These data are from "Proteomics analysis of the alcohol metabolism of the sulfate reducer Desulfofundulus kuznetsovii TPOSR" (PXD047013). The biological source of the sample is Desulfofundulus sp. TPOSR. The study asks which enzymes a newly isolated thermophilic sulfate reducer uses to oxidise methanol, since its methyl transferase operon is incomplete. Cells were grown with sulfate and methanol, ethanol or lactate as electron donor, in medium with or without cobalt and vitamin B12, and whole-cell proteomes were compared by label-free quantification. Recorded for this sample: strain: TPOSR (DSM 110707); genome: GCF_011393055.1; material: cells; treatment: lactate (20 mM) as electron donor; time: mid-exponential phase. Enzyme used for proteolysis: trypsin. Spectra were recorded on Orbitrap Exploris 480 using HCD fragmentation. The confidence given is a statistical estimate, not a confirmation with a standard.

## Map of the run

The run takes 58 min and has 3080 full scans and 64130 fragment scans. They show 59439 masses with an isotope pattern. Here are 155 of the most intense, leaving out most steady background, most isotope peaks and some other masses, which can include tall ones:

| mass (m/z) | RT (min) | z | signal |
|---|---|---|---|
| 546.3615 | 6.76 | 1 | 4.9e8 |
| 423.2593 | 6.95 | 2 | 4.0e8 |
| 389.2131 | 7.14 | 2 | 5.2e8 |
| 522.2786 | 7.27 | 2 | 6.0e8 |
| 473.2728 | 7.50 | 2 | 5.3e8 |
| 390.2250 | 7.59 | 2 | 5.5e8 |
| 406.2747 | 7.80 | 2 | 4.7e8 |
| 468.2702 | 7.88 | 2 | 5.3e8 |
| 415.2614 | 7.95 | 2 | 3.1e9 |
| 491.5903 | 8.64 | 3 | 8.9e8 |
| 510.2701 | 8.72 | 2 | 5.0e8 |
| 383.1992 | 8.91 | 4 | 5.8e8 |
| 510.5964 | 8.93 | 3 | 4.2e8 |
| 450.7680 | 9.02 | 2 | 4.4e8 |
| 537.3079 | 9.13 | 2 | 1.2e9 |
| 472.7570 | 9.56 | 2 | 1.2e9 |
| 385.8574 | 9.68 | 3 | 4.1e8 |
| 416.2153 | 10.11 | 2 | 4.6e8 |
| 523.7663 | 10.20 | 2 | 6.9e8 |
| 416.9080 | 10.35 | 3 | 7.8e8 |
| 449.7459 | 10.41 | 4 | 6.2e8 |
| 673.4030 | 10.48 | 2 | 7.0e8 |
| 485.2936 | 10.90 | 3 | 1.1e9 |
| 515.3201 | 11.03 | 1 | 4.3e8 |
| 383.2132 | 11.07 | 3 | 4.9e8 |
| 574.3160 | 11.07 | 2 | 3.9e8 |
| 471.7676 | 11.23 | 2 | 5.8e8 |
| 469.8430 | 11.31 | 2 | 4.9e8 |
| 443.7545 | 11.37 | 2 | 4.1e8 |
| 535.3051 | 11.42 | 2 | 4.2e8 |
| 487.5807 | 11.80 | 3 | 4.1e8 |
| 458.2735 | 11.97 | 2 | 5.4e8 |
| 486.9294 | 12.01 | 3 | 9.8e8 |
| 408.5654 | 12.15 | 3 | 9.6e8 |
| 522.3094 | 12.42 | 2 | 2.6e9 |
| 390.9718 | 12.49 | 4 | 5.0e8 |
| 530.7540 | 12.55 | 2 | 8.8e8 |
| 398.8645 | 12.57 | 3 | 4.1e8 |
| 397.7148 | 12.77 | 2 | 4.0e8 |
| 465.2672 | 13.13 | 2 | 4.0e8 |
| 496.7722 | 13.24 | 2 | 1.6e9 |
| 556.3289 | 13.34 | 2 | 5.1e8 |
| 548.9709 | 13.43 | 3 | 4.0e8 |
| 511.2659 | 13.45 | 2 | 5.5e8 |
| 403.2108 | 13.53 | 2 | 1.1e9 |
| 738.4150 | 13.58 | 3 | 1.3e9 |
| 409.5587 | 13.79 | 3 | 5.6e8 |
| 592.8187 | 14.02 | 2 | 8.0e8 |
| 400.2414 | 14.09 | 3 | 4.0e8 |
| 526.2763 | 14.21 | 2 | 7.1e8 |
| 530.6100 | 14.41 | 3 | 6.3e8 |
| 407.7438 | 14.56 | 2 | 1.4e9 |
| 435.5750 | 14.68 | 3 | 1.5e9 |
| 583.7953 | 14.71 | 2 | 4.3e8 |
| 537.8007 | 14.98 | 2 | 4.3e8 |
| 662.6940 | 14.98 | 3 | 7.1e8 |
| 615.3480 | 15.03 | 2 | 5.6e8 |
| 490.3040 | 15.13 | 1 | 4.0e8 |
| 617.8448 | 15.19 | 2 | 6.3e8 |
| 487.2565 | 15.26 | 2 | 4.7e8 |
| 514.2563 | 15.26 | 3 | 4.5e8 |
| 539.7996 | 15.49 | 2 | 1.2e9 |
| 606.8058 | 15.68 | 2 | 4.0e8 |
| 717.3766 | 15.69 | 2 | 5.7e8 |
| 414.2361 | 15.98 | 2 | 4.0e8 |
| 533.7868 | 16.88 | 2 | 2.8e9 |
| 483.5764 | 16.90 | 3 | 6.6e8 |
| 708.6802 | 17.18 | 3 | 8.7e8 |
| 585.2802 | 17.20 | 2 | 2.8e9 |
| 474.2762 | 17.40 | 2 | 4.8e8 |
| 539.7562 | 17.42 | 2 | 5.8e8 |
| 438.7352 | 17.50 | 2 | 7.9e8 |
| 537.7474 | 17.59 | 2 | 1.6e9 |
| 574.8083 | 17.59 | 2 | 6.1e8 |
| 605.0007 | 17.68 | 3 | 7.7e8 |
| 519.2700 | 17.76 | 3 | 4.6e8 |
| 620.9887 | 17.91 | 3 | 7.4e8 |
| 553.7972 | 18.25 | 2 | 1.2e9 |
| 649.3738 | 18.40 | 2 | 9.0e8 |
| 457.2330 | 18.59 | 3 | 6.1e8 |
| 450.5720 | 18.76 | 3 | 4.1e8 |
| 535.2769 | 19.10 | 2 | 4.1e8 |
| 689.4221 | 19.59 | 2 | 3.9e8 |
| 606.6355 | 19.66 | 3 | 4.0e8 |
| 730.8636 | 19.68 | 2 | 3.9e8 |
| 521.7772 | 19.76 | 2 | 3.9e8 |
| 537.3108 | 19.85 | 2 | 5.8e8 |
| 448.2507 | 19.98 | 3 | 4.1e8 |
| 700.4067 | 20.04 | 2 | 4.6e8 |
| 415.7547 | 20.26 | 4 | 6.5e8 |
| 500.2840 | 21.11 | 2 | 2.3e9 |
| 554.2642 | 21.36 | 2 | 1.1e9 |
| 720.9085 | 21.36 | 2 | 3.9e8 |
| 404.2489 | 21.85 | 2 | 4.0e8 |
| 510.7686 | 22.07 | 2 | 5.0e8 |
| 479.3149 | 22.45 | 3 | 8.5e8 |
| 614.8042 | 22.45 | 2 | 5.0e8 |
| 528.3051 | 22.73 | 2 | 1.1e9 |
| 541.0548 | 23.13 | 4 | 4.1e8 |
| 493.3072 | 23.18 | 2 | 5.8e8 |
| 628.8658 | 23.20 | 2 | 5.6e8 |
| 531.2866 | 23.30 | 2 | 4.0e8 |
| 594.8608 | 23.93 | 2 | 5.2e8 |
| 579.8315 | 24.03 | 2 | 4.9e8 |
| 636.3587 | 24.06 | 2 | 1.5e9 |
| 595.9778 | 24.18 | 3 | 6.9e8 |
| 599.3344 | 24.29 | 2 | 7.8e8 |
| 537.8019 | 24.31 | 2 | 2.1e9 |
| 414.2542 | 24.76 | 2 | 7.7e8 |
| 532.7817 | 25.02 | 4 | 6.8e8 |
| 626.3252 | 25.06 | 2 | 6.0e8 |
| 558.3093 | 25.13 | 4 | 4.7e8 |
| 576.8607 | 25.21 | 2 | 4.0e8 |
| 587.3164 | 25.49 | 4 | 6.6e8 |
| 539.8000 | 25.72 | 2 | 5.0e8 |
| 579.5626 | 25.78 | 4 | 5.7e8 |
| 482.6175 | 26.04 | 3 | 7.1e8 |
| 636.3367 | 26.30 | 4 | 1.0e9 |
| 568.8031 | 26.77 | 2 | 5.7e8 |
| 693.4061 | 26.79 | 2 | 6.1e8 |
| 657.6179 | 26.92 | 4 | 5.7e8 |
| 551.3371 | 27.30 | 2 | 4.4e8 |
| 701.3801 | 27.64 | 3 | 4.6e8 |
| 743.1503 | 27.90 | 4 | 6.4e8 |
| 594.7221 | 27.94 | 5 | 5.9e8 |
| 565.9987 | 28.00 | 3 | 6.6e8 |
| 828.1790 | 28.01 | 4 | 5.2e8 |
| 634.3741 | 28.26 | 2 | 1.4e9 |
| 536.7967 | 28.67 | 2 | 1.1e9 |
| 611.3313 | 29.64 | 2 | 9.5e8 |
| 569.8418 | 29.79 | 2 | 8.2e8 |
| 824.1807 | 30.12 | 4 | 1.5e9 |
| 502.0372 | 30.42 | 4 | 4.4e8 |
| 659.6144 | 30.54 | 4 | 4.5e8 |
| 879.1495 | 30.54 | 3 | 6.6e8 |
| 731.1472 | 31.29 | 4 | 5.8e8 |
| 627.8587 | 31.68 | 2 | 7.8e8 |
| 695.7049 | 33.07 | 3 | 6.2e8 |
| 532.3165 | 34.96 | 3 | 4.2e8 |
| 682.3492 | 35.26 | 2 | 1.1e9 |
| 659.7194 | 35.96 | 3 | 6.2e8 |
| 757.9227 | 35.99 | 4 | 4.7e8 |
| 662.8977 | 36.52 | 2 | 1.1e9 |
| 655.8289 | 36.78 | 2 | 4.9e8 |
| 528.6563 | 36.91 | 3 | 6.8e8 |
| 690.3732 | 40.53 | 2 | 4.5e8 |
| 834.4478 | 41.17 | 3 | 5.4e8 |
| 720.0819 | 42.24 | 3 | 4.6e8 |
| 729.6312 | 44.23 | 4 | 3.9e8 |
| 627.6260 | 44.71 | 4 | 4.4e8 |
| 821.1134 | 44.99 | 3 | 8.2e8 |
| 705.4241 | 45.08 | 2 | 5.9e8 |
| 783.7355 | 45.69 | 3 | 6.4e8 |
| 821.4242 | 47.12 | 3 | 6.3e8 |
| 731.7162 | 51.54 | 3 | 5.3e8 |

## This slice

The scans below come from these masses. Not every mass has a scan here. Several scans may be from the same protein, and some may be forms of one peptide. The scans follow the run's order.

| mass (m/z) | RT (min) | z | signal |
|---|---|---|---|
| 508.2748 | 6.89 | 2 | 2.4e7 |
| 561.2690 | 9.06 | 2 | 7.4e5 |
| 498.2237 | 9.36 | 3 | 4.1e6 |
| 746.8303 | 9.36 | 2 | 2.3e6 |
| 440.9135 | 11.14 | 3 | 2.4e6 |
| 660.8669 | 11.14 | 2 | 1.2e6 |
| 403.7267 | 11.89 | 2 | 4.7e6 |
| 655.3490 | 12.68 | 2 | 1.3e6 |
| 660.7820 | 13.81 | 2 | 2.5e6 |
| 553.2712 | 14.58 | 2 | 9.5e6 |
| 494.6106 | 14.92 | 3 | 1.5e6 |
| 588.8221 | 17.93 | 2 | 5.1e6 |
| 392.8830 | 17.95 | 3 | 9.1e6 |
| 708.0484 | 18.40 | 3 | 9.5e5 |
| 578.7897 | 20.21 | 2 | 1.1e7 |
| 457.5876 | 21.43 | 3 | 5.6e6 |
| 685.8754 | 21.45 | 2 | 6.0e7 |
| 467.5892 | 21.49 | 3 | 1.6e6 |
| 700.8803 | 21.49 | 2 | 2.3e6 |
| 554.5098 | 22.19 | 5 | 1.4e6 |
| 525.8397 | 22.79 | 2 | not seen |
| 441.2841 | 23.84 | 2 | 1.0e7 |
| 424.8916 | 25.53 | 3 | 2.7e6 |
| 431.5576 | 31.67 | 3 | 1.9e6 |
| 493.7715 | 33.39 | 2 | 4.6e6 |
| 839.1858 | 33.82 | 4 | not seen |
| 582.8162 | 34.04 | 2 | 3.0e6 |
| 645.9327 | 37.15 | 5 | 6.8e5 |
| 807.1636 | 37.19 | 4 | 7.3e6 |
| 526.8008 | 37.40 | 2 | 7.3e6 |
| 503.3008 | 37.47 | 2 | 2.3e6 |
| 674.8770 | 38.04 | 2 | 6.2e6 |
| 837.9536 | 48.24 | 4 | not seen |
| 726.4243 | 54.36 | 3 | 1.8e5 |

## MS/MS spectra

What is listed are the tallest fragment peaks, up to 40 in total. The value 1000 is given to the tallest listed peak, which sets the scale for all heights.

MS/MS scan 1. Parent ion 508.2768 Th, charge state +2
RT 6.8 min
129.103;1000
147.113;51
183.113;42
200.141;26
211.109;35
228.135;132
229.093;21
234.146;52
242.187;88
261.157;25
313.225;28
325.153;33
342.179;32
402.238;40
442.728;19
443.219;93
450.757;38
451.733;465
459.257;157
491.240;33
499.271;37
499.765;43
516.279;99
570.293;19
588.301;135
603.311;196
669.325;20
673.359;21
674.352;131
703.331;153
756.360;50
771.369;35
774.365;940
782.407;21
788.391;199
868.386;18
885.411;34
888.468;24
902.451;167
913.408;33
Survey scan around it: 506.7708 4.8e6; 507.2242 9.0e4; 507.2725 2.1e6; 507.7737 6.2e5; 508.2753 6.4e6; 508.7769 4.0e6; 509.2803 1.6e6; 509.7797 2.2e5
Assignment: IKADEGPASK
Confidence: very high, 99%
Other possibilities: n/a
Source protein: Carbon monoxide dehydrogenase (cooS, A0A6N7ILX0, Desulfofundulus thermobenzoicus)
Annotated peaks: y1-H2O at 129.103, y8 at 774.365, y9++ at 451.733, y5 at 459.257, y7 at 703.331, y6 at 588.301, y9-NH3++ at 443.219, b2 at 242.187, y2 at 234.146, y1 at 147.113, y8-H2O at 756.360, precursor-NH3++ at 499.765, y4 at 402.238, precursor-H2O++ at 499.271, b3 at 313.225, int(KA) at 200.141, b8 at 782.407, y9-H2O++ at 442.728, y6-H2O at 570.293
Looks chimeric with: LNNASGPTGGK, charge 2, m/z 508.26; its peaks: b2 at 228.135, y3 at 261.157, b3 at 342.179, y6 at 516.279, y7 at 603.311, y8 at 674.352, y9 at 788.391

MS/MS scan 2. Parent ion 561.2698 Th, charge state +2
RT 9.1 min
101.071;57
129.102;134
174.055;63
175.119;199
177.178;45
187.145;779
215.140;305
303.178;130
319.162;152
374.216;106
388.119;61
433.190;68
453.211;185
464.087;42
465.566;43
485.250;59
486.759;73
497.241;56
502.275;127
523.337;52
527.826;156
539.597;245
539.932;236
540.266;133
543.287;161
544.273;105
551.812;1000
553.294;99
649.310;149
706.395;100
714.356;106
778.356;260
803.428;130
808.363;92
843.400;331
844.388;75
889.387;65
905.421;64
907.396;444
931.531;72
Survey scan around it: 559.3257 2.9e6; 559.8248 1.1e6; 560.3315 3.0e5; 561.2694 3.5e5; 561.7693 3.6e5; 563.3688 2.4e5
Assignment: TLEEM[Oxidation]QAGAR
Confidence: very high, 99%
Other possibilities: n/a
Source protein: Cysteine--tRNA ligase (cysS, A0A1M6G3N2, Desulfofundulus thermosubterraneus)
Annotated peaks: a2 at 187.145, y8 at 907.396, y8-CH4SO at 843.400, b2 at 215.140, y7 at 778.356, y1 at 175.119, y6 at 649.310, y3 at 303.178, y5 at 502.275, y4 at 374.216, y7-CH4SO at 714.356, y8-H2O at 889.387, y5-NH3 at 485.250, Imm-Q at 101.071

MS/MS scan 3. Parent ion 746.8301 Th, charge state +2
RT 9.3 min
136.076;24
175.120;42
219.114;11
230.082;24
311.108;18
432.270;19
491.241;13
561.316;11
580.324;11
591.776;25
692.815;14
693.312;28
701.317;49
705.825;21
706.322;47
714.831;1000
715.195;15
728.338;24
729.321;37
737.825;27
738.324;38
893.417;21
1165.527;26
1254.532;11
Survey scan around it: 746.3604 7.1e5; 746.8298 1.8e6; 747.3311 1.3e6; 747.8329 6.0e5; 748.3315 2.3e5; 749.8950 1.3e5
Assignment: YM[Oxidation]SNAGYEETRR
Confidence: high, 90%
Other possibilities: n/a
Source protein: Aspartate aminotransferase (SAMN02745219_03478, A0A1M6MMJ2, Desulfofundulus thermosubterraneus)
Annotated peaks: precursor-CH4SO++ at 714.831, y1 at 175.120, precursor-NH3++ at 738.324, precursor-H2O++ at 737.825, y10-NH3 at 1165.527, y10++ at 591.776, Imm-Y at 136.076, y7-NH3 at 893.417, y3 at 432.270, b2 at 311.108, y8++ at 491.241, y4 at 561.316

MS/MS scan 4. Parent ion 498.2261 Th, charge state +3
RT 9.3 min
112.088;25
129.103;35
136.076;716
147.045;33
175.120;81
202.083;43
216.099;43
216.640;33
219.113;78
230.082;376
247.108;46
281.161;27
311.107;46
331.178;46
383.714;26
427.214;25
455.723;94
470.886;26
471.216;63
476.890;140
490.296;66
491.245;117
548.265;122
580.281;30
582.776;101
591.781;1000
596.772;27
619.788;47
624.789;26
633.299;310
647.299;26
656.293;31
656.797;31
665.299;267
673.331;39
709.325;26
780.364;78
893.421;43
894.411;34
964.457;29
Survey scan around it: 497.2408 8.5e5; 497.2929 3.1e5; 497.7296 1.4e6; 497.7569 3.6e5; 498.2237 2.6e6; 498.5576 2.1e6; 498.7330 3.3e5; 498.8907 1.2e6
Same neutral mass as scan 3, in a different charge state and at about the same time. The peaks in common include scan 3's b2, y1, y8++ and y10++.
Assignment: YM[Oxidation]SNAGYEETRR
Confidence: high, 90%
Other possibilities: n/a
Source protein: Aspartate aminotransferase (SAMN02745219_03478, A0A1M6MMJ2, Desulfofundulus thermosubterraneus)
Annotated peaks: y10++ at 591.781, Imm-Y at 136.076, y11-CH4SO++ at 633.299, y11++ at 665.299, precursor-CH4SO+++ at 476.890, y9++ at 548.265, y8++ at 491.245, y10-H2O++ at 582.776, y7++ at 455.723, y1 at 175.120, b2 at 311.107, b2-CH4SO at 247.108, y7-NH3 at 893.421, int(SN) at 202.083, y5-NH3 at 673.331, y3++ at 216.640, y11-H2O++ isotope at 656.797, y11-H2O++ at 656.293, y8-NH3 at 964.457, y4++ at 281.161, y6++ at 427.214, Imm-R-NH3 at 112.088

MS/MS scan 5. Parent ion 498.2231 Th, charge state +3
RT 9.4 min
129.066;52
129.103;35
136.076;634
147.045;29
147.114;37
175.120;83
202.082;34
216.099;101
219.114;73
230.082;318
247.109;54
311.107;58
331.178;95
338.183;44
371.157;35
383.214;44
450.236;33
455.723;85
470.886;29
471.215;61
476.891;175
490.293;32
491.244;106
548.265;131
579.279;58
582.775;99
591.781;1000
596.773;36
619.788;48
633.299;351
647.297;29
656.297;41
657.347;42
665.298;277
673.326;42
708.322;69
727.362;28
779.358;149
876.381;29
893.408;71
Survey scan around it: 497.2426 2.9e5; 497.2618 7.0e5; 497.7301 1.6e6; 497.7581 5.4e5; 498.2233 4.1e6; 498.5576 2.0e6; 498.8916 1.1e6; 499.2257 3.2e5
Same neutral mass as scan 3, at another charge and at about the same time. The peaks in common include that scan's b2, y1, y8++ and y10++.
Assignment: YM[Oxidation]SNAGYEETRR
Confidence: very high, 99%
Other possibilities: n/a
Source protein: Aspartate aminotransferase (SAMN02745219_03478, A0A1M6MMJ2, Desulfofundulus thermosubterraneus)
Annotated peaks: y10++ at 591.781, Imm-Y at 136.076, y11-CH4SO++ at 633.299, y11++ at 665.298, precursor-CH4SO+++ at 476.891, y9++ at 548.265, y8++ at 491.244, y10-H2O++ at 582.775, y7++ at 455.723, y1 at 175.120, y7-NH3 at 893.408, b2 at 311.107, b2-CH4SO at 247.109, int(AG) at 129.066, y5-NH3 at 673.326, y11-H2O++ at 656.297, int(SN) at 202.082

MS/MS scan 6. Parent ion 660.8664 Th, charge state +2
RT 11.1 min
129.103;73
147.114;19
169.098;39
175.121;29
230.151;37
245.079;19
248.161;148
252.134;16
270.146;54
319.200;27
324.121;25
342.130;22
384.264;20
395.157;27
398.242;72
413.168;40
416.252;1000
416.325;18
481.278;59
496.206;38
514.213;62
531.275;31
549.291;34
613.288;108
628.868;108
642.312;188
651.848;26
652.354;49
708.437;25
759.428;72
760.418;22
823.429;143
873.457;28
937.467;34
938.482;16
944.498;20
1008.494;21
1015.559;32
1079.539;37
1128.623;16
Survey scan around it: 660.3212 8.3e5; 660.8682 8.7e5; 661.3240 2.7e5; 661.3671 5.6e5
Assignment: KLAANPIPGM[Oxidation]HR
Confidence: very high, 99%
Other possibilities: n/a
Source protein: Aspartate aminotransferase (SAMN02745219_03478, A0A1M6MMJ2, Desulfofundulus thermosubterraneus)
Annotated peaks: y7 at 823.429, precursor-CH4SO++ at 628.868, y5 at 613.288, y7-CH4SO at 759.428, b5-NH3 at 481.278, precursor-NH3++ at 652.354, y10 at 1079.539, y5-CH4SO at 549.291, y8 at 937.467, y1 at 175.121, precursor-H2O++ at 651.848, b7 at 708.437, y9 at 1008.494, b4 at 384.264, y11-CH4SO at 1128.623

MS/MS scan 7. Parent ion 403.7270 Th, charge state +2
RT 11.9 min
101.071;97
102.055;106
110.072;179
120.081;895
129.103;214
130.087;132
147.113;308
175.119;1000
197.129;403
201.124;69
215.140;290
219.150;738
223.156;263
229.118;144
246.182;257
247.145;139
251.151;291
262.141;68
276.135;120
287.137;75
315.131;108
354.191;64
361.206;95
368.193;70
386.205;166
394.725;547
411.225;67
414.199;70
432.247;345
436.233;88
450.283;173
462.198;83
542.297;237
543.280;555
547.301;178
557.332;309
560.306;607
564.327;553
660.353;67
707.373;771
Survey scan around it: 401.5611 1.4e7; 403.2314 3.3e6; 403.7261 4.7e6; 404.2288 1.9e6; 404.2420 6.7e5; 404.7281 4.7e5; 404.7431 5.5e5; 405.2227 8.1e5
Assignment: unidentified

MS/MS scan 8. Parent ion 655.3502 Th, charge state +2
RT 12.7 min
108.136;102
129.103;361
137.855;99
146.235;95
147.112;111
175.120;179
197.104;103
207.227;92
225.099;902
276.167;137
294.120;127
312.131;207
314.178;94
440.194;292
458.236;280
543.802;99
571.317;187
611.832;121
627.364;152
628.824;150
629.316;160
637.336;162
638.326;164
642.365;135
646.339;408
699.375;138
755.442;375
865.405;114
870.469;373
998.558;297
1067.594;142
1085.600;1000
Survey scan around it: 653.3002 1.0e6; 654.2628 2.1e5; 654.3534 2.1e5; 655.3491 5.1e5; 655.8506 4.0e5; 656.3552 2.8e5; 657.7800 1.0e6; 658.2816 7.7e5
Assignment: SHSKDLALPGER
Confidence: very high, 99%
Other possibilities: n/a
Source protein: Aspartate aminotransferase (SAMN02745219_03478, A0A1M6MMJ2, Desulfofundulus thermosubterraneus)
Annotated peaks: y10 at 1085.600, b2 at 225.099, precursor-H2O++ at 646.339, y7 at 755.442, y8 at 870.469, y9 at 998.558, y4 at 458.236, b3 at 312.131, y5 at 571.317, y1 at 175.120, y10-H2O at 1067.594, y6 at 642.365, b3-H2O at 294.120, y11++ at 611.832, a2 at 197.104

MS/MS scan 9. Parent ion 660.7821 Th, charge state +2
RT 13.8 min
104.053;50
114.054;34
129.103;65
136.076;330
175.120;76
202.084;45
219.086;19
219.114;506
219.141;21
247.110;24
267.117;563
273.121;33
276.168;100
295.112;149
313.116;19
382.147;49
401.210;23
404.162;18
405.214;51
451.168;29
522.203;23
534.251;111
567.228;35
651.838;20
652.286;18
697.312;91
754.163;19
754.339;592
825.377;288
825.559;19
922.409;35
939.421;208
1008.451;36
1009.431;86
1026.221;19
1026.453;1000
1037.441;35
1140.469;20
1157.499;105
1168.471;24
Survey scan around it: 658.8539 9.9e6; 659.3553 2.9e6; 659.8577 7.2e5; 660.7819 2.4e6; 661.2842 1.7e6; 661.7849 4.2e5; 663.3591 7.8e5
Assignment: YMSNAGYEETR
Confidence: very high, 99%
Other possibilities: n/a
Source protein: Aspartate aminotransferase (SAMN02745219_03478, A0A1M6MMJ2, Desulfofundulus thermosubterraneus)
Annotated peaks: y9 at 1026.453, y6 at 754.339, a2 at 267.117, Imm-Y at 136.076, y7 at 825.377, y8 at 939.421, b2 at 295.112, y4 at 534.251, y10 at 1157.499, y2 at 276.168, y5 at 697.312, y9-NH3 at 1009.431, y1 at 175.120, y3 at 405.214, Imm-M at 104.053, b3 at 382.147, int(SN) at 202.084, y9-H2O at 1008.451, b5 at 567.228, int(SNA) at 273.121, y10-NH3 at 1140.469, int(MSNA) at 404.162

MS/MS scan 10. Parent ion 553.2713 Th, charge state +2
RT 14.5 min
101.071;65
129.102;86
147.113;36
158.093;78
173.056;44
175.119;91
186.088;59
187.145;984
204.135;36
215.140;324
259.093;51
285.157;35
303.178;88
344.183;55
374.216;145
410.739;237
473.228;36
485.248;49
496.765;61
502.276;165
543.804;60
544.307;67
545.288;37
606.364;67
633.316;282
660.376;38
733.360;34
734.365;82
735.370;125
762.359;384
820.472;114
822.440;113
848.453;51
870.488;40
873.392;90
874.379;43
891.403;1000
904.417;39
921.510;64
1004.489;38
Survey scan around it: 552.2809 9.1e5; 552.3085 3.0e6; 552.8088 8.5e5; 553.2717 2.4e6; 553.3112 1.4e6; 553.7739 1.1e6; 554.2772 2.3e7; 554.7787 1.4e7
Compared with scan 2, the neutral mass is about 16.00 Da lighter. Shared peaks include scan 2's b2, y1, y3, y4 and y5. Shifted by that mass: scan 2's y6 to 633.316, y7 to 762.359, y8 to 891.403.
Assignment: TLEEMQAGAR
Confidence: very high, 99%
Other possibilities: n/a
Source protein: Cysteine--tRNA ligase (cysS, A0A1M6G3N2, Desulfofundulus thermosubterraneus)
Annotated peaks: y8 at 891.403, a2 at 187.145, y7 at 762.359, b2 at 215.140, y6 at 633.316, y5 at 502.276, y4 at 374.216, y1 at 175.119, y8-H2O at 873.392, y3 at 303.178, y1-NH3 at 158.093, Imm-Q at 101.071, b3 at 344.183, int(EE) at 259.093, y5-NH3 at 485.248, y8-NH3 at 874.379, y9 at 1004.489, b4 at 473.228

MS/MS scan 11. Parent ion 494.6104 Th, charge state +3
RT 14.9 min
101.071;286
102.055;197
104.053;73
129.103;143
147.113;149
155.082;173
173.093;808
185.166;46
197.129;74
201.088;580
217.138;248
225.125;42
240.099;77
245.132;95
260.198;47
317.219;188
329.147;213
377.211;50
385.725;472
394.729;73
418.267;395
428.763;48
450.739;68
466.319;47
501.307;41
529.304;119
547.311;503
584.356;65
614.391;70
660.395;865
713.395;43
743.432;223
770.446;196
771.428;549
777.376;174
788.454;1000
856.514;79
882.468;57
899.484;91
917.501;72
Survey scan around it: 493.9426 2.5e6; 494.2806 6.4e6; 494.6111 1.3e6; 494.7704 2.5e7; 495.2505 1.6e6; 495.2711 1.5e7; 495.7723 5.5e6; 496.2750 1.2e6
Assignment: MIVGQAPAEVGGPVR with an M+1 precursor
Confidence: low, 45%
Other possibilities: n/a
Source protein: Zinc metalloprotease (SAMN02745219_00297, A0A1M6B3Q4, Desulfofundulus thermosubterraneus), if the peptide is right
Annotated peaks: Imm-Q at 101.071, a2 at 217.138, Imm-E at 102.055, b2 at 245.132, Imm-M at 104.053, y6 at 584.356, y7 at 713.395

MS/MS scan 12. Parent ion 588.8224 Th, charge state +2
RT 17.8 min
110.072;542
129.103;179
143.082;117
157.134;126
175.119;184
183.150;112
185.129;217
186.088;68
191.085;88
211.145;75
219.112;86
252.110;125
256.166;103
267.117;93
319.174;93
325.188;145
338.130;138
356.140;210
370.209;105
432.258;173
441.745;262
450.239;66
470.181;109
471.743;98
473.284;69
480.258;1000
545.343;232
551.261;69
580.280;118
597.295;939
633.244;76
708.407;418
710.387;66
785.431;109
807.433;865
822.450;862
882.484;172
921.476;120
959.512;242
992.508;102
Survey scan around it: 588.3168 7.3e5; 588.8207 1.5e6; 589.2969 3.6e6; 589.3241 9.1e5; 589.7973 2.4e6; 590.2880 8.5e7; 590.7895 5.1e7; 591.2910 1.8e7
Assignment: LAANPIPGMHR
Confidence: very high, 99%
Other possibilities: n/a
Source protein: Aspartate aminotransferase (SAMN02745219_03478, A0A1M6MMJ2, Desulfofundulus thermosubterraneus)
Annotated peaks: y5 at 597.295, y7 at 807.433, Imm-H at 110.072, b2 at 185.129, y1 at 175.119, int(NPI) at 325.188, a2 at 157.134, y8 at 921.476, b4 at 370.209, b3 at 256.166, y9 at 992.508, b5-NH3 at 450.239

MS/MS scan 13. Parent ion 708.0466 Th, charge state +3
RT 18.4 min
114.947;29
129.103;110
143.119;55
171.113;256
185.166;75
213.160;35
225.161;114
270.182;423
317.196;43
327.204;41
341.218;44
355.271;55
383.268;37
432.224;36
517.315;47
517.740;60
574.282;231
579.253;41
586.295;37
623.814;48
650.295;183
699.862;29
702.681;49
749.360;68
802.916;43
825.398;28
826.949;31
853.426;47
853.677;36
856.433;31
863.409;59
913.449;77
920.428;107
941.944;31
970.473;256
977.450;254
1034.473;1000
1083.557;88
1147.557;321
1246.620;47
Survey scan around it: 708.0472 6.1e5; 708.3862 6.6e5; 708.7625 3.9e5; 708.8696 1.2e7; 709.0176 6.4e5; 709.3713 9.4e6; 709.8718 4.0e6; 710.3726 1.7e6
Assignment: unassigned
Some peaks fit a peptide that may have been co-isolated: VAVLGGGNVAM[Oxidation]DAAR, charge 2, m/z 708.87; its peaks: b2 at 171.113, b3 at 270.182, y3 at 317.196, b4 at 383.268, y4 at 432.224, y5 at 579.253, y6 at 650.295, y7 at 749.360, y8 at 863.409, y9 at 920.428, y10 at 977.450, y11 at 1034.473, y12 at 1147.557, y13 at 1246.620

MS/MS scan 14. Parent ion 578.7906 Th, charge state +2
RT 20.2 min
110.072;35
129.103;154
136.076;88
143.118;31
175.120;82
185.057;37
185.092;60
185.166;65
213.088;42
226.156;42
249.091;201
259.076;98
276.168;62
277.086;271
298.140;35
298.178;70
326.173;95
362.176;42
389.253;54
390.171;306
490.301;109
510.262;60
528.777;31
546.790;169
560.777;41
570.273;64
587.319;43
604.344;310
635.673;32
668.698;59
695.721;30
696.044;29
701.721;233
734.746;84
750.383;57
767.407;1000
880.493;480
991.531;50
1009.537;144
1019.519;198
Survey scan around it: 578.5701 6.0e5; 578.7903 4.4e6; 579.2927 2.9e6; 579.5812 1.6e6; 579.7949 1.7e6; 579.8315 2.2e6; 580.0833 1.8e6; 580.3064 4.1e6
Assignment: M[Oxidation]EIYNTLTR
Confidence: very high, 99%
Other possibilities: n/a
Source protein: Cysteine--tRNA ligase (cysS, A0A1M6G3N2, Desulfofundulus thermosubterraneus)
Annotated peaks: y6 at 767.407, y7 at 880.493, y5 at 604.344, b3 at 390.171, b2 at 277.086, a2 at 249.091, precursor-CH4SO++ at 546.790, y8 at 1009.537, y4 at 490.301, b2-H2O at 259.076, b3-CH4SO at 326.173, Imm-Y at 136.076, y1 at 175.120, precursor-NH3++ at 570.273, y2 at 276.168, y6-NH3 at 750.383, y3 at 389.253, y8-H2O at 991.531, y5-NH3 at 587.319, a3 at 362.176, b2-CH4SO at 213.088

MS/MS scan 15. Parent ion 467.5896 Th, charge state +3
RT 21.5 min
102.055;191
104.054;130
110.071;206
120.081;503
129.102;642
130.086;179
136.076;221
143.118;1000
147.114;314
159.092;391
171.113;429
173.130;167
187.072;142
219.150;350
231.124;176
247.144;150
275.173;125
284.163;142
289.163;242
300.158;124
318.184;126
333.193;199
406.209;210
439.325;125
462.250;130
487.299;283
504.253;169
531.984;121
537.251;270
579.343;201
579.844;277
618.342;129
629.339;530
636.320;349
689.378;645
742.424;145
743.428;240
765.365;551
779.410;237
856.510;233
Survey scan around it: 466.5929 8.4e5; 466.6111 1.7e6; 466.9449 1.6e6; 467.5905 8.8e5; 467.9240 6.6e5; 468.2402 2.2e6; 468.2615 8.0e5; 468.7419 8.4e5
Assignment: KKHPMDFALWK
Confidence: very high, 99%
Other possibilities: n/a
Source protein: Cysteine--tRNA ligase (cysS, A0A1M6G3N2, Desulfofundulus thermosubterraneus)
Annotated peaks: b2++ at 129.102, Imm-F at 120.081, Imm-W at 159.092, y1 at 147.114, y6 at 779.410, Imm-H at 110.071, y2 at 333.193, y1-NH3 at 130.086, y8++ at 504.253, Imm-M at 104.054

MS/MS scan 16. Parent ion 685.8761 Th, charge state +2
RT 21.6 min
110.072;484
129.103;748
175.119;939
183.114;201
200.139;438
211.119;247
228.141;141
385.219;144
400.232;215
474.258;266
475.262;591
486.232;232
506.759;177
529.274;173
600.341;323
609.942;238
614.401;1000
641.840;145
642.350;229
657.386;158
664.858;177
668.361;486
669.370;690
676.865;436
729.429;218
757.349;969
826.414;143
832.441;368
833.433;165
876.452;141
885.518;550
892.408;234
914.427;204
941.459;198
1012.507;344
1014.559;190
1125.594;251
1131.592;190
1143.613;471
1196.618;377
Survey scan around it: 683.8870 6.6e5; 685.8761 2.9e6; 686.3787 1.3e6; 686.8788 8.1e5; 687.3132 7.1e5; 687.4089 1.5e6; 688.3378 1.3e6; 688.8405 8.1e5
Assignment: AREEGVDALALAR
Confidence: very high, 99%
Other possibilities: n/a
Source protein: Cysteine--tRNA ligase (cysS, A0A1M6G3N2, Desulfofundulus thermosubterraneus)
Annotated peaks: y6 at 614.401, b7 at 757.349, y1 at 175.119, y9 at 885.518, y11 at 1143.613, precursor-H2O++ at 676.865, b12 at 1196.618, b10 at 1012.507, b11 at 1125.594, b2-NH3 at 211.119, b4 at 486.232, y7 at 729.429, y10 at 1014.559, b10++ at 506.759, y12-NH3++ at 641.840

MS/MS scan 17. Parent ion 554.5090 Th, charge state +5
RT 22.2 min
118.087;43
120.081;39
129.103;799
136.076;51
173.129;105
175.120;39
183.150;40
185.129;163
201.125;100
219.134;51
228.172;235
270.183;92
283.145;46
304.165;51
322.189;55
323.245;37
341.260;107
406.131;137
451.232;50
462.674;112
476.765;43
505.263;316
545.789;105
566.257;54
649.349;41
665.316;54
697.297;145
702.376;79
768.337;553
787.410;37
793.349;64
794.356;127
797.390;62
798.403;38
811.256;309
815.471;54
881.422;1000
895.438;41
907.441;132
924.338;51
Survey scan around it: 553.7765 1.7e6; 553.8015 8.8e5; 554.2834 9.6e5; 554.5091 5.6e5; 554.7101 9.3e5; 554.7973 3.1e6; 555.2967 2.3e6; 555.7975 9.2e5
Assignment: no confident match

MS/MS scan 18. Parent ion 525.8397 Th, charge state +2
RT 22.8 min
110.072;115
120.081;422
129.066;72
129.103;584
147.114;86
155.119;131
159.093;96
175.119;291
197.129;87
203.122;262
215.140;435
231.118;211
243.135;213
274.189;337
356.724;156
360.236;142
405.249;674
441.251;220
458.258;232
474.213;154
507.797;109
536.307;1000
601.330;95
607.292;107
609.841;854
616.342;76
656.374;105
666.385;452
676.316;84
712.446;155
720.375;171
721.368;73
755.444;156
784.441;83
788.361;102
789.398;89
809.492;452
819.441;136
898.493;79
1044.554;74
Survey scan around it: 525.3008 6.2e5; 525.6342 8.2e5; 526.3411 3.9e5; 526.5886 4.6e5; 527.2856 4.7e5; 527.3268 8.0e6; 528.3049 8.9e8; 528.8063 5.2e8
Assignment: KIPPLIDVR
Confidence: very high, 98%
Other possibilities: n/a
Source protein: Predicted nucleotide-binding protein, sugar kinase/HSP70/actin superfamily (SAMN02745219_03172, A0A1M6LKH4, Desulfofundulus thermosubterraneus)
Annotated peaks: int(PPLID) at 536.307, y7++ at 405.249, y7 at 809.492, y2 at 274.189, y1 at 175.119, y6++ at 356.724, y6 at 712.446

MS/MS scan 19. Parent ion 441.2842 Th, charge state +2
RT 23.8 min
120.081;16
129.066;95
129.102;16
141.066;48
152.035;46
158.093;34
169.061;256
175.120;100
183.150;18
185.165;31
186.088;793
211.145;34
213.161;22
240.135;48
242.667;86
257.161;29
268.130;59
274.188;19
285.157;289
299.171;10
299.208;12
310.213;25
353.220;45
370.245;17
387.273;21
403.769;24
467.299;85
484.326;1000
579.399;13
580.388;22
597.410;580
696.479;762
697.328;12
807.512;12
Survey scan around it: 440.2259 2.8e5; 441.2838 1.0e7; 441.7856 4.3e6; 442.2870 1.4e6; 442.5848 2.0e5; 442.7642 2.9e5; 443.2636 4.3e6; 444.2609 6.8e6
Assignment: LK[Acetyl]NPLVR
Confidence: moderate, 75%
Other possibilities: n/a
Source protein: Phage-shock protein (GFC01_02780, A0A6N7IMP9, Desulfofundulus thermobenzoicus), if the peptide is right
Annotated peaks: y4 at 484.326, y1 at 175.120, y4++ at 242.667, y4-NH3 at 467.299, y1-NH3 at 158.093, y2-NH3 at 257.161, int(PLV) at 310.213, y3 at 387.273, y2 at 274.188, a3 at 370.245

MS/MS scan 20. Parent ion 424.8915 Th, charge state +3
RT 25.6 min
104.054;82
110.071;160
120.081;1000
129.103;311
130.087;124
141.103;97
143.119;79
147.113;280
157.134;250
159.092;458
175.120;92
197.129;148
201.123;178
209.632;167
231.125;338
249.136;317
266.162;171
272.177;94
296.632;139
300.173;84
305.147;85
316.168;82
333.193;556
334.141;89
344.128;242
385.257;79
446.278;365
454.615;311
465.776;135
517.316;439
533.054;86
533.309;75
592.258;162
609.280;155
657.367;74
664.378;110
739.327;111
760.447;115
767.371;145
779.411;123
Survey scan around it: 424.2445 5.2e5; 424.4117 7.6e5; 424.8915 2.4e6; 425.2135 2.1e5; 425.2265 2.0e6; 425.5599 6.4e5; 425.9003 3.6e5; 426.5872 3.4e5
Relative to scan 15, this peptide measures about 128.09 Da lighter. Shared peaks include scan 15's y1, y2 and y6.
Assignment: KHPMDFALWK
Confidence: very high, 99%
Other possibilities: n/a
Source protein: Cysteine--tRNA ligase (cysS, A0A1M6G3N2, Desulfofundulus thermosubterraneus)
Annotated peaks: Imm-F at 120.081, y2 at 333.193, Imm-W at 159.092, y4 at 517.316, y3 at 446.278, b2-NH3 at 249.136, y1-H2O at 129.103, y1 at 147.113, int(PMD) at 344.128, b2 at 266.162, b5-NH3 at 592.258, Imm-H at 110.071, b5 at 609.280, b5-NH3++ at 296.632, y1-NH3 at 130.087, y6 at 779.411, b6-NH3 at 739.327, y5 at 664.378, int(LW-CO) at 272.177, int(DFA) at 334.141, b5++ at 305.147, int(LW) at 300.173, y2-NH3 at 316.168, Imm-M at 104.054

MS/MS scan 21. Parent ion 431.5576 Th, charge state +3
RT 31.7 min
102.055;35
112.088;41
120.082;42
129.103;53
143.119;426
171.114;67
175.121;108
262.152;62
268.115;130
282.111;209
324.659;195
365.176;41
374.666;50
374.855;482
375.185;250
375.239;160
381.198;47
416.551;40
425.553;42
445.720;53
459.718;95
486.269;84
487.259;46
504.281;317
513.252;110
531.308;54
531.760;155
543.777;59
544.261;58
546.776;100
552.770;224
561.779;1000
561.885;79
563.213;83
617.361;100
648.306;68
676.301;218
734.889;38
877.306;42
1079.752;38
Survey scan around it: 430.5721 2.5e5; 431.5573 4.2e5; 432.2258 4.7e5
Assignment: not identified

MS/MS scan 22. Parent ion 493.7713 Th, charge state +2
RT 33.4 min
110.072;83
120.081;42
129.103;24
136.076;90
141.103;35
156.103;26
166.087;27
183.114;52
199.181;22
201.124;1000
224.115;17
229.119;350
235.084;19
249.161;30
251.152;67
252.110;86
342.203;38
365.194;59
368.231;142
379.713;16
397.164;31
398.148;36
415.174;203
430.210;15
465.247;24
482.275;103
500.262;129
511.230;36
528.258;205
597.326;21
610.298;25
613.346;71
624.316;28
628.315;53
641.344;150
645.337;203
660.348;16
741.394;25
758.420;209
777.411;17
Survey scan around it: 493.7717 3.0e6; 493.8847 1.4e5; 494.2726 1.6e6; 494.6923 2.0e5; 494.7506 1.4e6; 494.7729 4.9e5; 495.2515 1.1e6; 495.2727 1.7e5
Assignment: DLLYNHLV
Confidence: high, 95%
Other possibilities: n/a
Source protein: Aspartate aminotransferase (SAMN02745219_03478, A0A1M6MMJ2, Desulfofundulus thermosubterraneus)
Annotated peaks: a2 at 201.124, b2 at 229.119, y6 at 758.420, int(LYNH) at 528.258, int(YNH) at 415.174, y5 at 645.337, y3 at 368.231, y4 at 482.275, Imm-Y at 136.076, int(NH) at 252.110, Imm-H at 110.072, int(HL) at 251.152, int(NHL) at 365.194, y5-NH3 at 628.315, b3 at 342.203, y6-NH3 at 741.394, y4-NH3 at 465.247, int(NH-CO) at 224.115, y6++ at 379.713

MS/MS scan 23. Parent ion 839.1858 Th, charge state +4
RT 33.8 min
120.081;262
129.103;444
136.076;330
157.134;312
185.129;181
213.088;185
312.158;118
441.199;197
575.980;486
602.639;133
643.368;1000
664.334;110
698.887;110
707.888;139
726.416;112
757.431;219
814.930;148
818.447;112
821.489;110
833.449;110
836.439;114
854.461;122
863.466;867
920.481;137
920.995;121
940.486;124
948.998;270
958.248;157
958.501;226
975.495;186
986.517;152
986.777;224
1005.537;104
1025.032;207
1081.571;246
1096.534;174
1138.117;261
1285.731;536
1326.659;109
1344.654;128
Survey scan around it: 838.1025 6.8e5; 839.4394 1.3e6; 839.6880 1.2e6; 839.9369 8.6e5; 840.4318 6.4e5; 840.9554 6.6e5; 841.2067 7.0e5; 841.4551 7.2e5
Assignment: ALYGADKVYDFTLGNPDVEPPAAFKEELRK
Confidence: high, 90%
Other possibilities: n/a
Source protein: Aspartate aminotransferase (SAMN02745219_03478, A0A1M6MMJ2, Desulfofundulus thermosubterraneus)
Annotated peaks: y11++ at 643.368, y15++ at 863.466, y11 at 1285.731, y15+++ at 575.980, y1-H2O at 129.103, Imm-Y at 136.076, a2 at 157.134, y17++ at 948.998, Imm-F at 120.081, y13++ at 757.431, int(PDVE) at 441.199, int(PD) at 213.088, b2 at 185.129, b10 at 1096.534, y14++ at 814.930, y12++ at 707.888, y16++ at 920.481, b12 at 1344.654, y17-NH3++ at 940.486, y15-H2O++ at 854.461, int(PDV) at 312.158, b8 at 818.447, y12-H2O++ at 698.887, b12-H2O at 1326.659, y18++ at 1005.537

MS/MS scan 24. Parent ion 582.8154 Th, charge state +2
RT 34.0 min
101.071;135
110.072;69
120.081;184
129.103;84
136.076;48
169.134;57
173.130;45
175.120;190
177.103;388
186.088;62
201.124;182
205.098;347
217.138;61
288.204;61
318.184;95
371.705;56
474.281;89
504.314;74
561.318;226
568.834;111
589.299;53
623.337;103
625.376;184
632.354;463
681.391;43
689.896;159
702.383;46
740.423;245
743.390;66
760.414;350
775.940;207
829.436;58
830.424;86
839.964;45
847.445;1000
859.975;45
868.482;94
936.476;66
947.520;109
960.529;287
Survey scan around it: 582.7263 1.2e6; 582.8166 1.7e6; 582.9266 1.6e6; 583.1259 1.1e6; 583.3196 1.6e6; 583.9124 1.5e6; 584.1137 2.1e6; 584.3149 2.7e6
Assignment: GFLSQASWIR
Confidence: very high, 99%
Other possibilities: n/a
Source protein: Aspartate aminotransferase (SAMN02745219_03478, A0A1M6MMJ2, Desulfofundulus thermosubterraneus)
Annotated peaks: y7 at 847.445, y5 at 632.354, a2 at 177.103, y6 at 760.414, b2 at 205.098, y8 at 960.529, y4 at 561.318, y1 at 175.120, Imm-F at 120.081, int(LS) at 201.124, Imm-Q at 101.071, b3 at 318.184, y3 at 474.281, y7-NH3 at 830.424, y6-NH3 at 743.390, y2 at 288.204, y7-H2O at 829.436, y6-H2O++ at 371.705, int(LS-CO) at 173.130

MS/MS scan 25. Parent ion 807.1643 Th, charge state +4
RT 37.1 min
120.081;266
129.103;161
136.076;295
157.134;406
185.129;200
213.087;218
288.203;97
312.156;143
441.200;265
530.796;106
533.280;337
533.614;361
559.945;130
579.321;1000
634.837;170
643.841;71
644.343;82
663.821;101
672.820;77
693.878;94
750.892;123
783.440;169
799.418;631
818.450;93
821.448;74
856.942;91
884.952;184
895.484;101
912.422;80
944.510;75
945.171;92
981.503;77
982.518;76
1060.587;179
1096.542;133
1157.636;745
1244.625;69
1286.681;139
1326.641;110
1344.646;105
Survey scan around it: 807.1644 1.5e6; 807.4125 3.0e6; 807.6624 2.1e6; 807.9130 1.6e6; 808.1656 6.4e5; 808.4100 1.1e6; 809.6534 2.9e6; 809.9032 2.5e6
Relative to scan 23, the neutral mass is about 128.09 Da lighter. Recurring here: scan 23's b2, b8, b10 and b12. Moved by the same mass, divided by the ion's charge: that scan's y11 to 1157.636 (y10 here), y11++ to 579.321 (y10++ here), y12++ to 643.841 (y11++ here), y14++ to 750.892 (y13++ here), y15++ to 799.418 (y14++ here).
Assignment: ALYGADKVYDFTLGNPDVEPPAAFKEELR
Confidence: high, 90%
Other possibilities: n/a
Source protein: Aspartate aminotransferase (SAMN02745219_03478, A0A1M6MMJ2, Desulfofundulus thermosubterraneus)
Annotated peaks: y10++ at 579.321, y10 at 1157.636, y14++ at 799.418, a2 at 157.134, y14+++ isotope at 533.614, y14+++ at 533.280, Imm-Y at 136.076, Imm-F at 120.081, int(PDVE) at 441.200, int(PD) at 213.087, b2 at 185.129, y16++ at 884.952, y9 at 1060.587, y11-H2O++ at 634.837, int(PDV) at 312.156, y11 at 1286.681, b10 at 1096.542, y13++ at 750.892, b12-H2O at 1326.641, y9++ at 530.796, b12 at 1344.646, b12-H2O++ at 663.821, y2 at 288.203, b8 at 818.450, int(PAAFKE) at 644.343, b17-NH3++ at 912.422, b12++ at 672.820, b9 at 981.503, y6 at 821.448, y11++ at 643.841

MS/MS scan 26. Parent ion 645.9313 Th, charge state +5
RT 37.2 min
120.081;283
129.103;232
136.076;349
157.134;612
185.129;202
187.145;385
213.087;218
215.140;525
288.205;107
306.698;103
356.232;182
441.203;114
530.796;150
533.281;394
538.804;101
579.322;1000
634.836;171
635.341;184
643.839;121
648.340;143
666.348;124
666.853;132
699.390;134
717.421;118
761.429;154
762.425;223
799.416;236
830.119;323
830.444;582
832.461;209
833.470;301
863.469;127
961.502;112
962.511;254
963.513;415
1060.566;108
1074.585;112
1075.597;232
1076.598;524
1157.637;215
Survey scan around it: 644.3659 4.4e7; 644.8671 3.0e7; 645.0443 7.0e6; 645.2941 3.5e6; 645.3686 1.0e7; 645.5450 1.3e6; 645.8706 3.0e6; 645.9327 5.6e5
The same neutral mass as scan 25, at another charge and at about the same time. Shared peaks include scan 25's b2, y2, y9++, y10, y10++, y11++, y14++ and y14+++.
Assignment: ALYGADKVYDFTLGNPDVEPPAAFKEELR
Confidence: high, 90%
Other possibilities: n/a
Source protein: Aspartate aminotransferase (SAMN02745219_03478, A0A1M6MMJ2, Desulfofundulus thermosubterraneus)
Annotated peaks: y10++ at 579.322, a2 at 157.134, int(TL) at 215.140, y14+++ at 533.281, int(TL-CO) at 187.145, Imm-Y at 136.076, Imm-F at 120.081, y14++ at 799.416, int(PD) at 213.087, y10 at 1157.637, b2 at 185.129, y11-H2O++ isotope at 635.341, y11-H2O++ at 634.836, y9++ at 530.796, y11++ at 643.839, int(PDVE) at 441.203, y2 at 288.205

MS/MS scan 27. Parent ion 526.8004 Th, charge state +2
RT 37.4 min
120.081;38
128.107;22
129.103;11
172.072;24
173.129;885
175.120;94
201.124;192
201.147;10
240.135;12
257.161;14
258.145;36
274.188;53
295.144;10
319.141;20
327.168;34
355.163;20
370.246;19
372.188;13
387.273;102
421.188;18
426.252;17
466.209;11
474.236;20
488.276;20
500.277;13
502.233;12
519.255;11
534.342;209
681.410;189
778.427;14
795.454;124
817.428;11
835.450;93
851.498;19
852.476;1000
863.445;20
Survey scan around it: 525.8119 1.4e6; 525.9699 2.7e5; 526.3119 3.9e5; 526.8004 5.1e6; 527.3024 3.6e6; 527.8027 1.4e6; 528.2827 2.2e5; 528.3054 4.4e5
Assignment: SLGNFFLVR
Confidence: very high, 99%
Other possibilities: n/a
Source protein: Cysteine--tRNA ligase (cysS, A0A1M6G3N2, Desulfofundulus thermosubterraneus)
Annotated peaks: y7 at 852.476, a2 at 173.129, y4 at 534.342, b2 at 201.124, y5 at 681.410, y6 at 795.454, y3 at 387.273, y1 at 175.120, y7-NH3 at 835.450, y2 at 274.188, Imm-F at 120.081, b3 at 258.145, int(GN) at 172.072, int(GNF) at 319.141, b4-NH3 at 355.163, y3-NH3 at 370.246, y2-NH3 at 257.161, y6-NH3 at 778.427, b4 at 372.188, b3-H2O at 240.135, b5-NH3 at 502.233, b5 at 519.255, int(GNFF) at 466.209, int(FF) at 295.144

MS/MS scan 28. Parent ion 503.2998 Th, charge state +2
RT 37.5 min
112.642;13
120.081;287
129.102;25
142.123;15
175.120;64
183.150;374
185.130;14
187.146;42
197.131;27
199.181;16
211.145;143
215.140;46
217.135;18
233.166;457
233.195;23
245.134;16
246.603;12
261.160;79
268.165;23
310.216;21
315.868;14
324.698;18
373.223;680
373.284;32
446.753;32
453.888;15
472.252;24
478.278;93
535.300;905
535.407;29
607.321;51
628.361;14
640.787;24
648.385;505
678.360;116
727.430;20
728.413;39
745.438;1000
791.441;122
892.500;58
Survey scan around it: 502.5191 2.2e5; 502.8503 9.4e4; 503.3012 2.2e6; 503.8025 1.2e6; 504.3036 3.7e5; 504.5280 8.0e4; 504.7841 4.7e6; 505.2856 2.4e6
Assignment: LFPLGGFVR
Confidence: very high, 99%
Other possibilities: n/a
Source protein: Zinc metalloprotease (SAMN02745219_00297, A0A1M6B3Q4, Desulfofundulus thermosubterraneus)
Annotated peaks: y7 at 745.438, y5 at 535.300, y7++ at 373.223, y6 at 648.385, a2 at 233.166, int(PL-CO) at 183.150, Imm-F at 120.081, int(PL) at 211.145, y4 at 478.278, b2 at 261.160, y1 at 175.120, y8 at 892.500, y7-NH3 at 728.413, y8++ at 446.753, int(PLG) at 268.165, y6++ at 324.698

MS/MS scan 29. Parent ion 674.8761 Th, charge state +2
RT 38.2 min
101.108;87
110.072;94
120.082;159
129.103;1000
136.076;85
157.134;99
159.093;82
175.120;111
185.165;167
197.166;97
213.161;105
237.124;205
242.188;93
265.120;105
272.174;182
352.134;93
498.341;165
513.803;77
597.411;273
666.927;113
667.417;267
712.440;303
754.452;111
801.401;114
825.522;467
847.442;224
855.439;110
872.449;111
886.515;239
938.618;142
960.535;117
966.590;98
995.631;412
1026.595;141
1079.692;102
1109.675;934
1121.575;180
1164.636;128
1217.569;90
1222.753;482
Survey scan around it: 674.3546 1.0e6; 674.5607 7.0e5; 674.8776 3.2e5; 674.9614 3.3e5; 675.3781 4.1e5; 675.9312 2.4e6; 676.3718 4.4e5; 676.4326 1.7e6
Compared with scan 24, the neutral mass is about 184.12 Da heavier. Shared peaks include that scan's y1, y7 and y8.
Assignment: IAGFLSQASWIR
Confidence: high, 90%
Other possibilities: n/a
Source protein: Aspartate aminotransferase (SAMN02745219_03478, A0A1M6MMJ2, Desulfofundulus thermosubterraneus)
Annotated peaks: y7 at 847.442, Imm-F at 120.082, y10 at 1164.636, y8 at 960.535, y1 at 175.120, a2 at 157.134, Imm-W at 159.093

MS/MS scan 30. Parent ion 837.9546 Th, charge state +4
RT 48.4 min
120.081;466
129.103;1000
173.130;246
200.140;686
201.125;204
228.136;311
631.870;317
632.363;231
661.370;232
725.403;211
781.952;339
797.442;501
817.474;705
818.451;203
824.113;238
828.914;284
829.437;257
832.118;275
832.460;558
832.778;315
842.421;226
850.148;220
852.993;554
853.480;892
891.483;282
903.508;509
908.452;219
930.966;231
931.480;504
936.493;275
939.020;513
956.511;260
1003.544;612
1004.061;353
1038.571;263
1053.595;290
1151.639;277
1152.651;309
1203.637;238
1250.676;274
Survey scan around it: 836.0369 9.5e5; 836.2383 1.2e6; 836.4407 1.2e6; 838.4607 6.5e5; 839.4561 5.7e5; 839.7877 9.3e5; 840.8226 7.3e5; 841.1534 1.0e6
Assignment: GAENGILFKGADAVEATAALQAVLFDKTGTITR
Confidence: high, 90%
Other possibilities: n/a
Source protein: Copper-exporting P-type ATPase (SAMN02745219_00061, A0A1M6A907, Desulfofundulus thermosubterraneus)
Annotated peaks: y15++ at 817.474, y19++ at 1003.544, y16++ at 852.993, y18++ at 939.020, y17++ at 903.508, Imm-F at 120.081, y14++ at 781.952, y10 isotope at 1152.651, y8 at 891.483, y10 at 1151.639, y9 at 1038.571, y12++ at 661.370, y13++ at 725.403

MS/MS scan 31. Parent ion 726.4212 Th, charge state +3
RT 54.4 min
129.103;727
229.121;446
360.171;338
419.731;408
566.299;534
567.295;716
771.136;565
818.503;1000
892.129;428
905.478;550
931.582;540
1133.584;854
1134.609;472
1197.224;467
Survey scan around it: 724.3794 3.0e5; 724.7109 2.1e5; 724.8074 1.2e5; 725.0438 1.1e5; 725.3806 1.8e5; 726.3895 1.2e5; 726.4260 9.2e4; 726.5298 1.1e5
Assignment: VSEHLPEIIDLISTLIEKK
Confidence: high, 90%
Other possibilities: n/a
Source protein: Cysteine--tRNA ligase (cysS, A0A1M6G3N2, Desulfofundulus thermosubterraneus)
Annotated peaks: y7 at 818.503, b10 at 1133.584, y1-H2O at 129.103, b10++ at 567.295, b8 at 905.478, y8 at 931.582, b5 at 566.299, int(ID) at 229.121

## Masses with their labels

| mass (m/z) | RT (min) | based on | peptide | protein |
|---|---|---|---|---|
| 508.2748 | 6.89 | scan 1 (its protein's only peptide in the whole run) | IKADEGPASK | cooS (rests on one peptide) |
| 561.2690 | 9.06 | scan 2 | TLEEM[Oxidation]QAGAR | cysS |
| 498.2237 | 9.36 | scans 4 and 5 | YM[Oxidation]SNAGYEETRR | Aspartate aminotransferase (A0A1M6MMJ2) |
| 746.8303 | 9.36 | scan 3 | YM[Oxidation]SNAGYEETRR | Aspartate aminotransferase (A0A1M6MMJ2) |
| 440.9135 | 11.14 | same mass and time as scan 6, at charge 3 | KLAANPIPGM[Oxidation]HR | Aspartate aminotransferase (A0A1M6MMJ2) |
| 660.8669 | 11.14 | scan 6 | KLAANPIPGM[Oxidation]HR | Aspartate aminotransferase (A0A1M6MMJ2) |
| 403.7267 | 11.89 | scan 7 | not assigned | - |
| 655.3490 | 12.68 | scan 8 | SHSKDLALPGER | Aspartate aminotransferase (A0A1M6MMJ2) |
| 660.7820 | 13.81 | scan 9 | YMSNAGYEETR | Aspartate aminotransferase (A0A1M6MMJ2) |
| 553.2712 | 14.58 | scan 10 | TLEEMQAGAR | cysS |
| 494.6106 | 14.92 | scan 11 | MIVGQAPAEVGGPVR with an M+1 precursor (only a guess) | Zinc metalloprotease (A0A1M6B3Q4), if the peptide is right |
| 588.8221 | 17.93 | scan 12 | LAANPIPGMHR | Aspartate aminotransferase (A0A1M6MMJ2) |
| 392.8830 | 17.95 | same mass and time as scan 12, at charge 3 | LAANPIPGMHR | Aspartate aminotransferase (A0A1M6MMJ2) |
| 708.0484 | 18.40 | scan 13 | not assigned | - |
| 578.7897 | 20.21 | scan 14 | M[Oxidation]EIYNTLTR | cysS |
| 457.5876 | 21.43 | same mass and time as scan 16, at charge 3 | AREEGVDALALAR | cysS |
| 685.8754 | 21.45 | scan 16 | AREEGVDALALAR | cysS |
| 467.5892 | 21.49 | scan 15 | KKHPMDFALWK | cysS |
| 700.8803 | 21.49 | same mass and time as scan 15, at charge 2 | KKHPMDFALWK | cysS |
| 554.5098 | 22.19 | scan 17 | not assigned | - |
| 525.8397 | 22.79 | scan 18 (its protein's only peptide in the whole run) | KIPPLIDVR | Predicted nucleotide-binding protein, sugar kinase/HSP70/actin superfamily (A0A1M6LKH4) (rests on one peptide) |
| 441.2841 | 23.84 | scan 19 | LK[Acetyl]NPLVR (uncertain) | Phage-shock protein (A0A6N7IMP9), if the peptide is right |
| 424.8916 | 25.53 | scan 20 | KHPMDFALWK | cysS |
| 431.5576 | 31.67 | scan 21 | not assigned | - |
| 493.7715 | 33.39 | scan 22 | DLLYNHLV | Aspartate aminotransferase (A0A1M6MMJ2) |
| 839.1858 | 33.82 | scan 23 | ALYGADKVYDFTLGNPDVEPPAAFKEELRK | Aspartate aminotransferase (A0A1M6MMJ2) |
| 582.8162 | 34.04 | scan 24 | GFLSQASWIR | Aspartate aminotransferase (A0A1M6MMJ2) |
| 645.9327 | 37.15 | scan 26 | ALYGADKVYDFTLGNPDVEPPAAFKEELR | Aspartate aminotransferase (A0A1M6MMJ2) |
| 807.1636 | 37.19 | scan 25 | ALYGADKVYDFTLGNPDVEPPAAFKEELR | Aspartate aminotransferase (A0A1M6MMJ2) |
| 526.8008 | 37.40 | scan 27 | SLGNFFLVR | cysS |
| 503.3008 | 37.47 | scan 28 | LFPLGGFVR | Zinc metalloprotease (A0A1M6B3Q4) |
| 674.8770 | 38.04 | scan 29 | IAGFLSQASWIR | Aspartate aminotransferase (A0A1M6MMJ2) |
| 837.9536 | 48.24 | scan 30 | GAENGILFKGADAVEATAALQAVLFDKTGTITR | Copper-exporting P-type ATPase (A0A1M6A907) |
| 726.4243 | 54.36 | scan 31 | VSEHLPEIIDLISTLIEKK | cysS |

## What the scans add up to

- Scans 2, 10, 14, 15, 16, 20, 27 and 31: 7 peptides of Cysteine--tRNA ligase (cysS, A0A1M6G3N2, Desulfofundulus thermosubterraneus). These scans cover residues 1-9, 77-89, 113-131, 157-166, 173-183 and 268-276 of its 483 residues.
- Scans 3, 4, 5, 6, 8, 9, 12, 22, 23, 24, 25, 26 and 29: 10 peptides of Aspartate aminotransferase (SAMN02745219_03478, A0A1M6MMJ2, Desulfofundulus thermosubterraneus). These scans cover residues 7-18, 29-81, 241-252 and 310-317 of its 395 residues.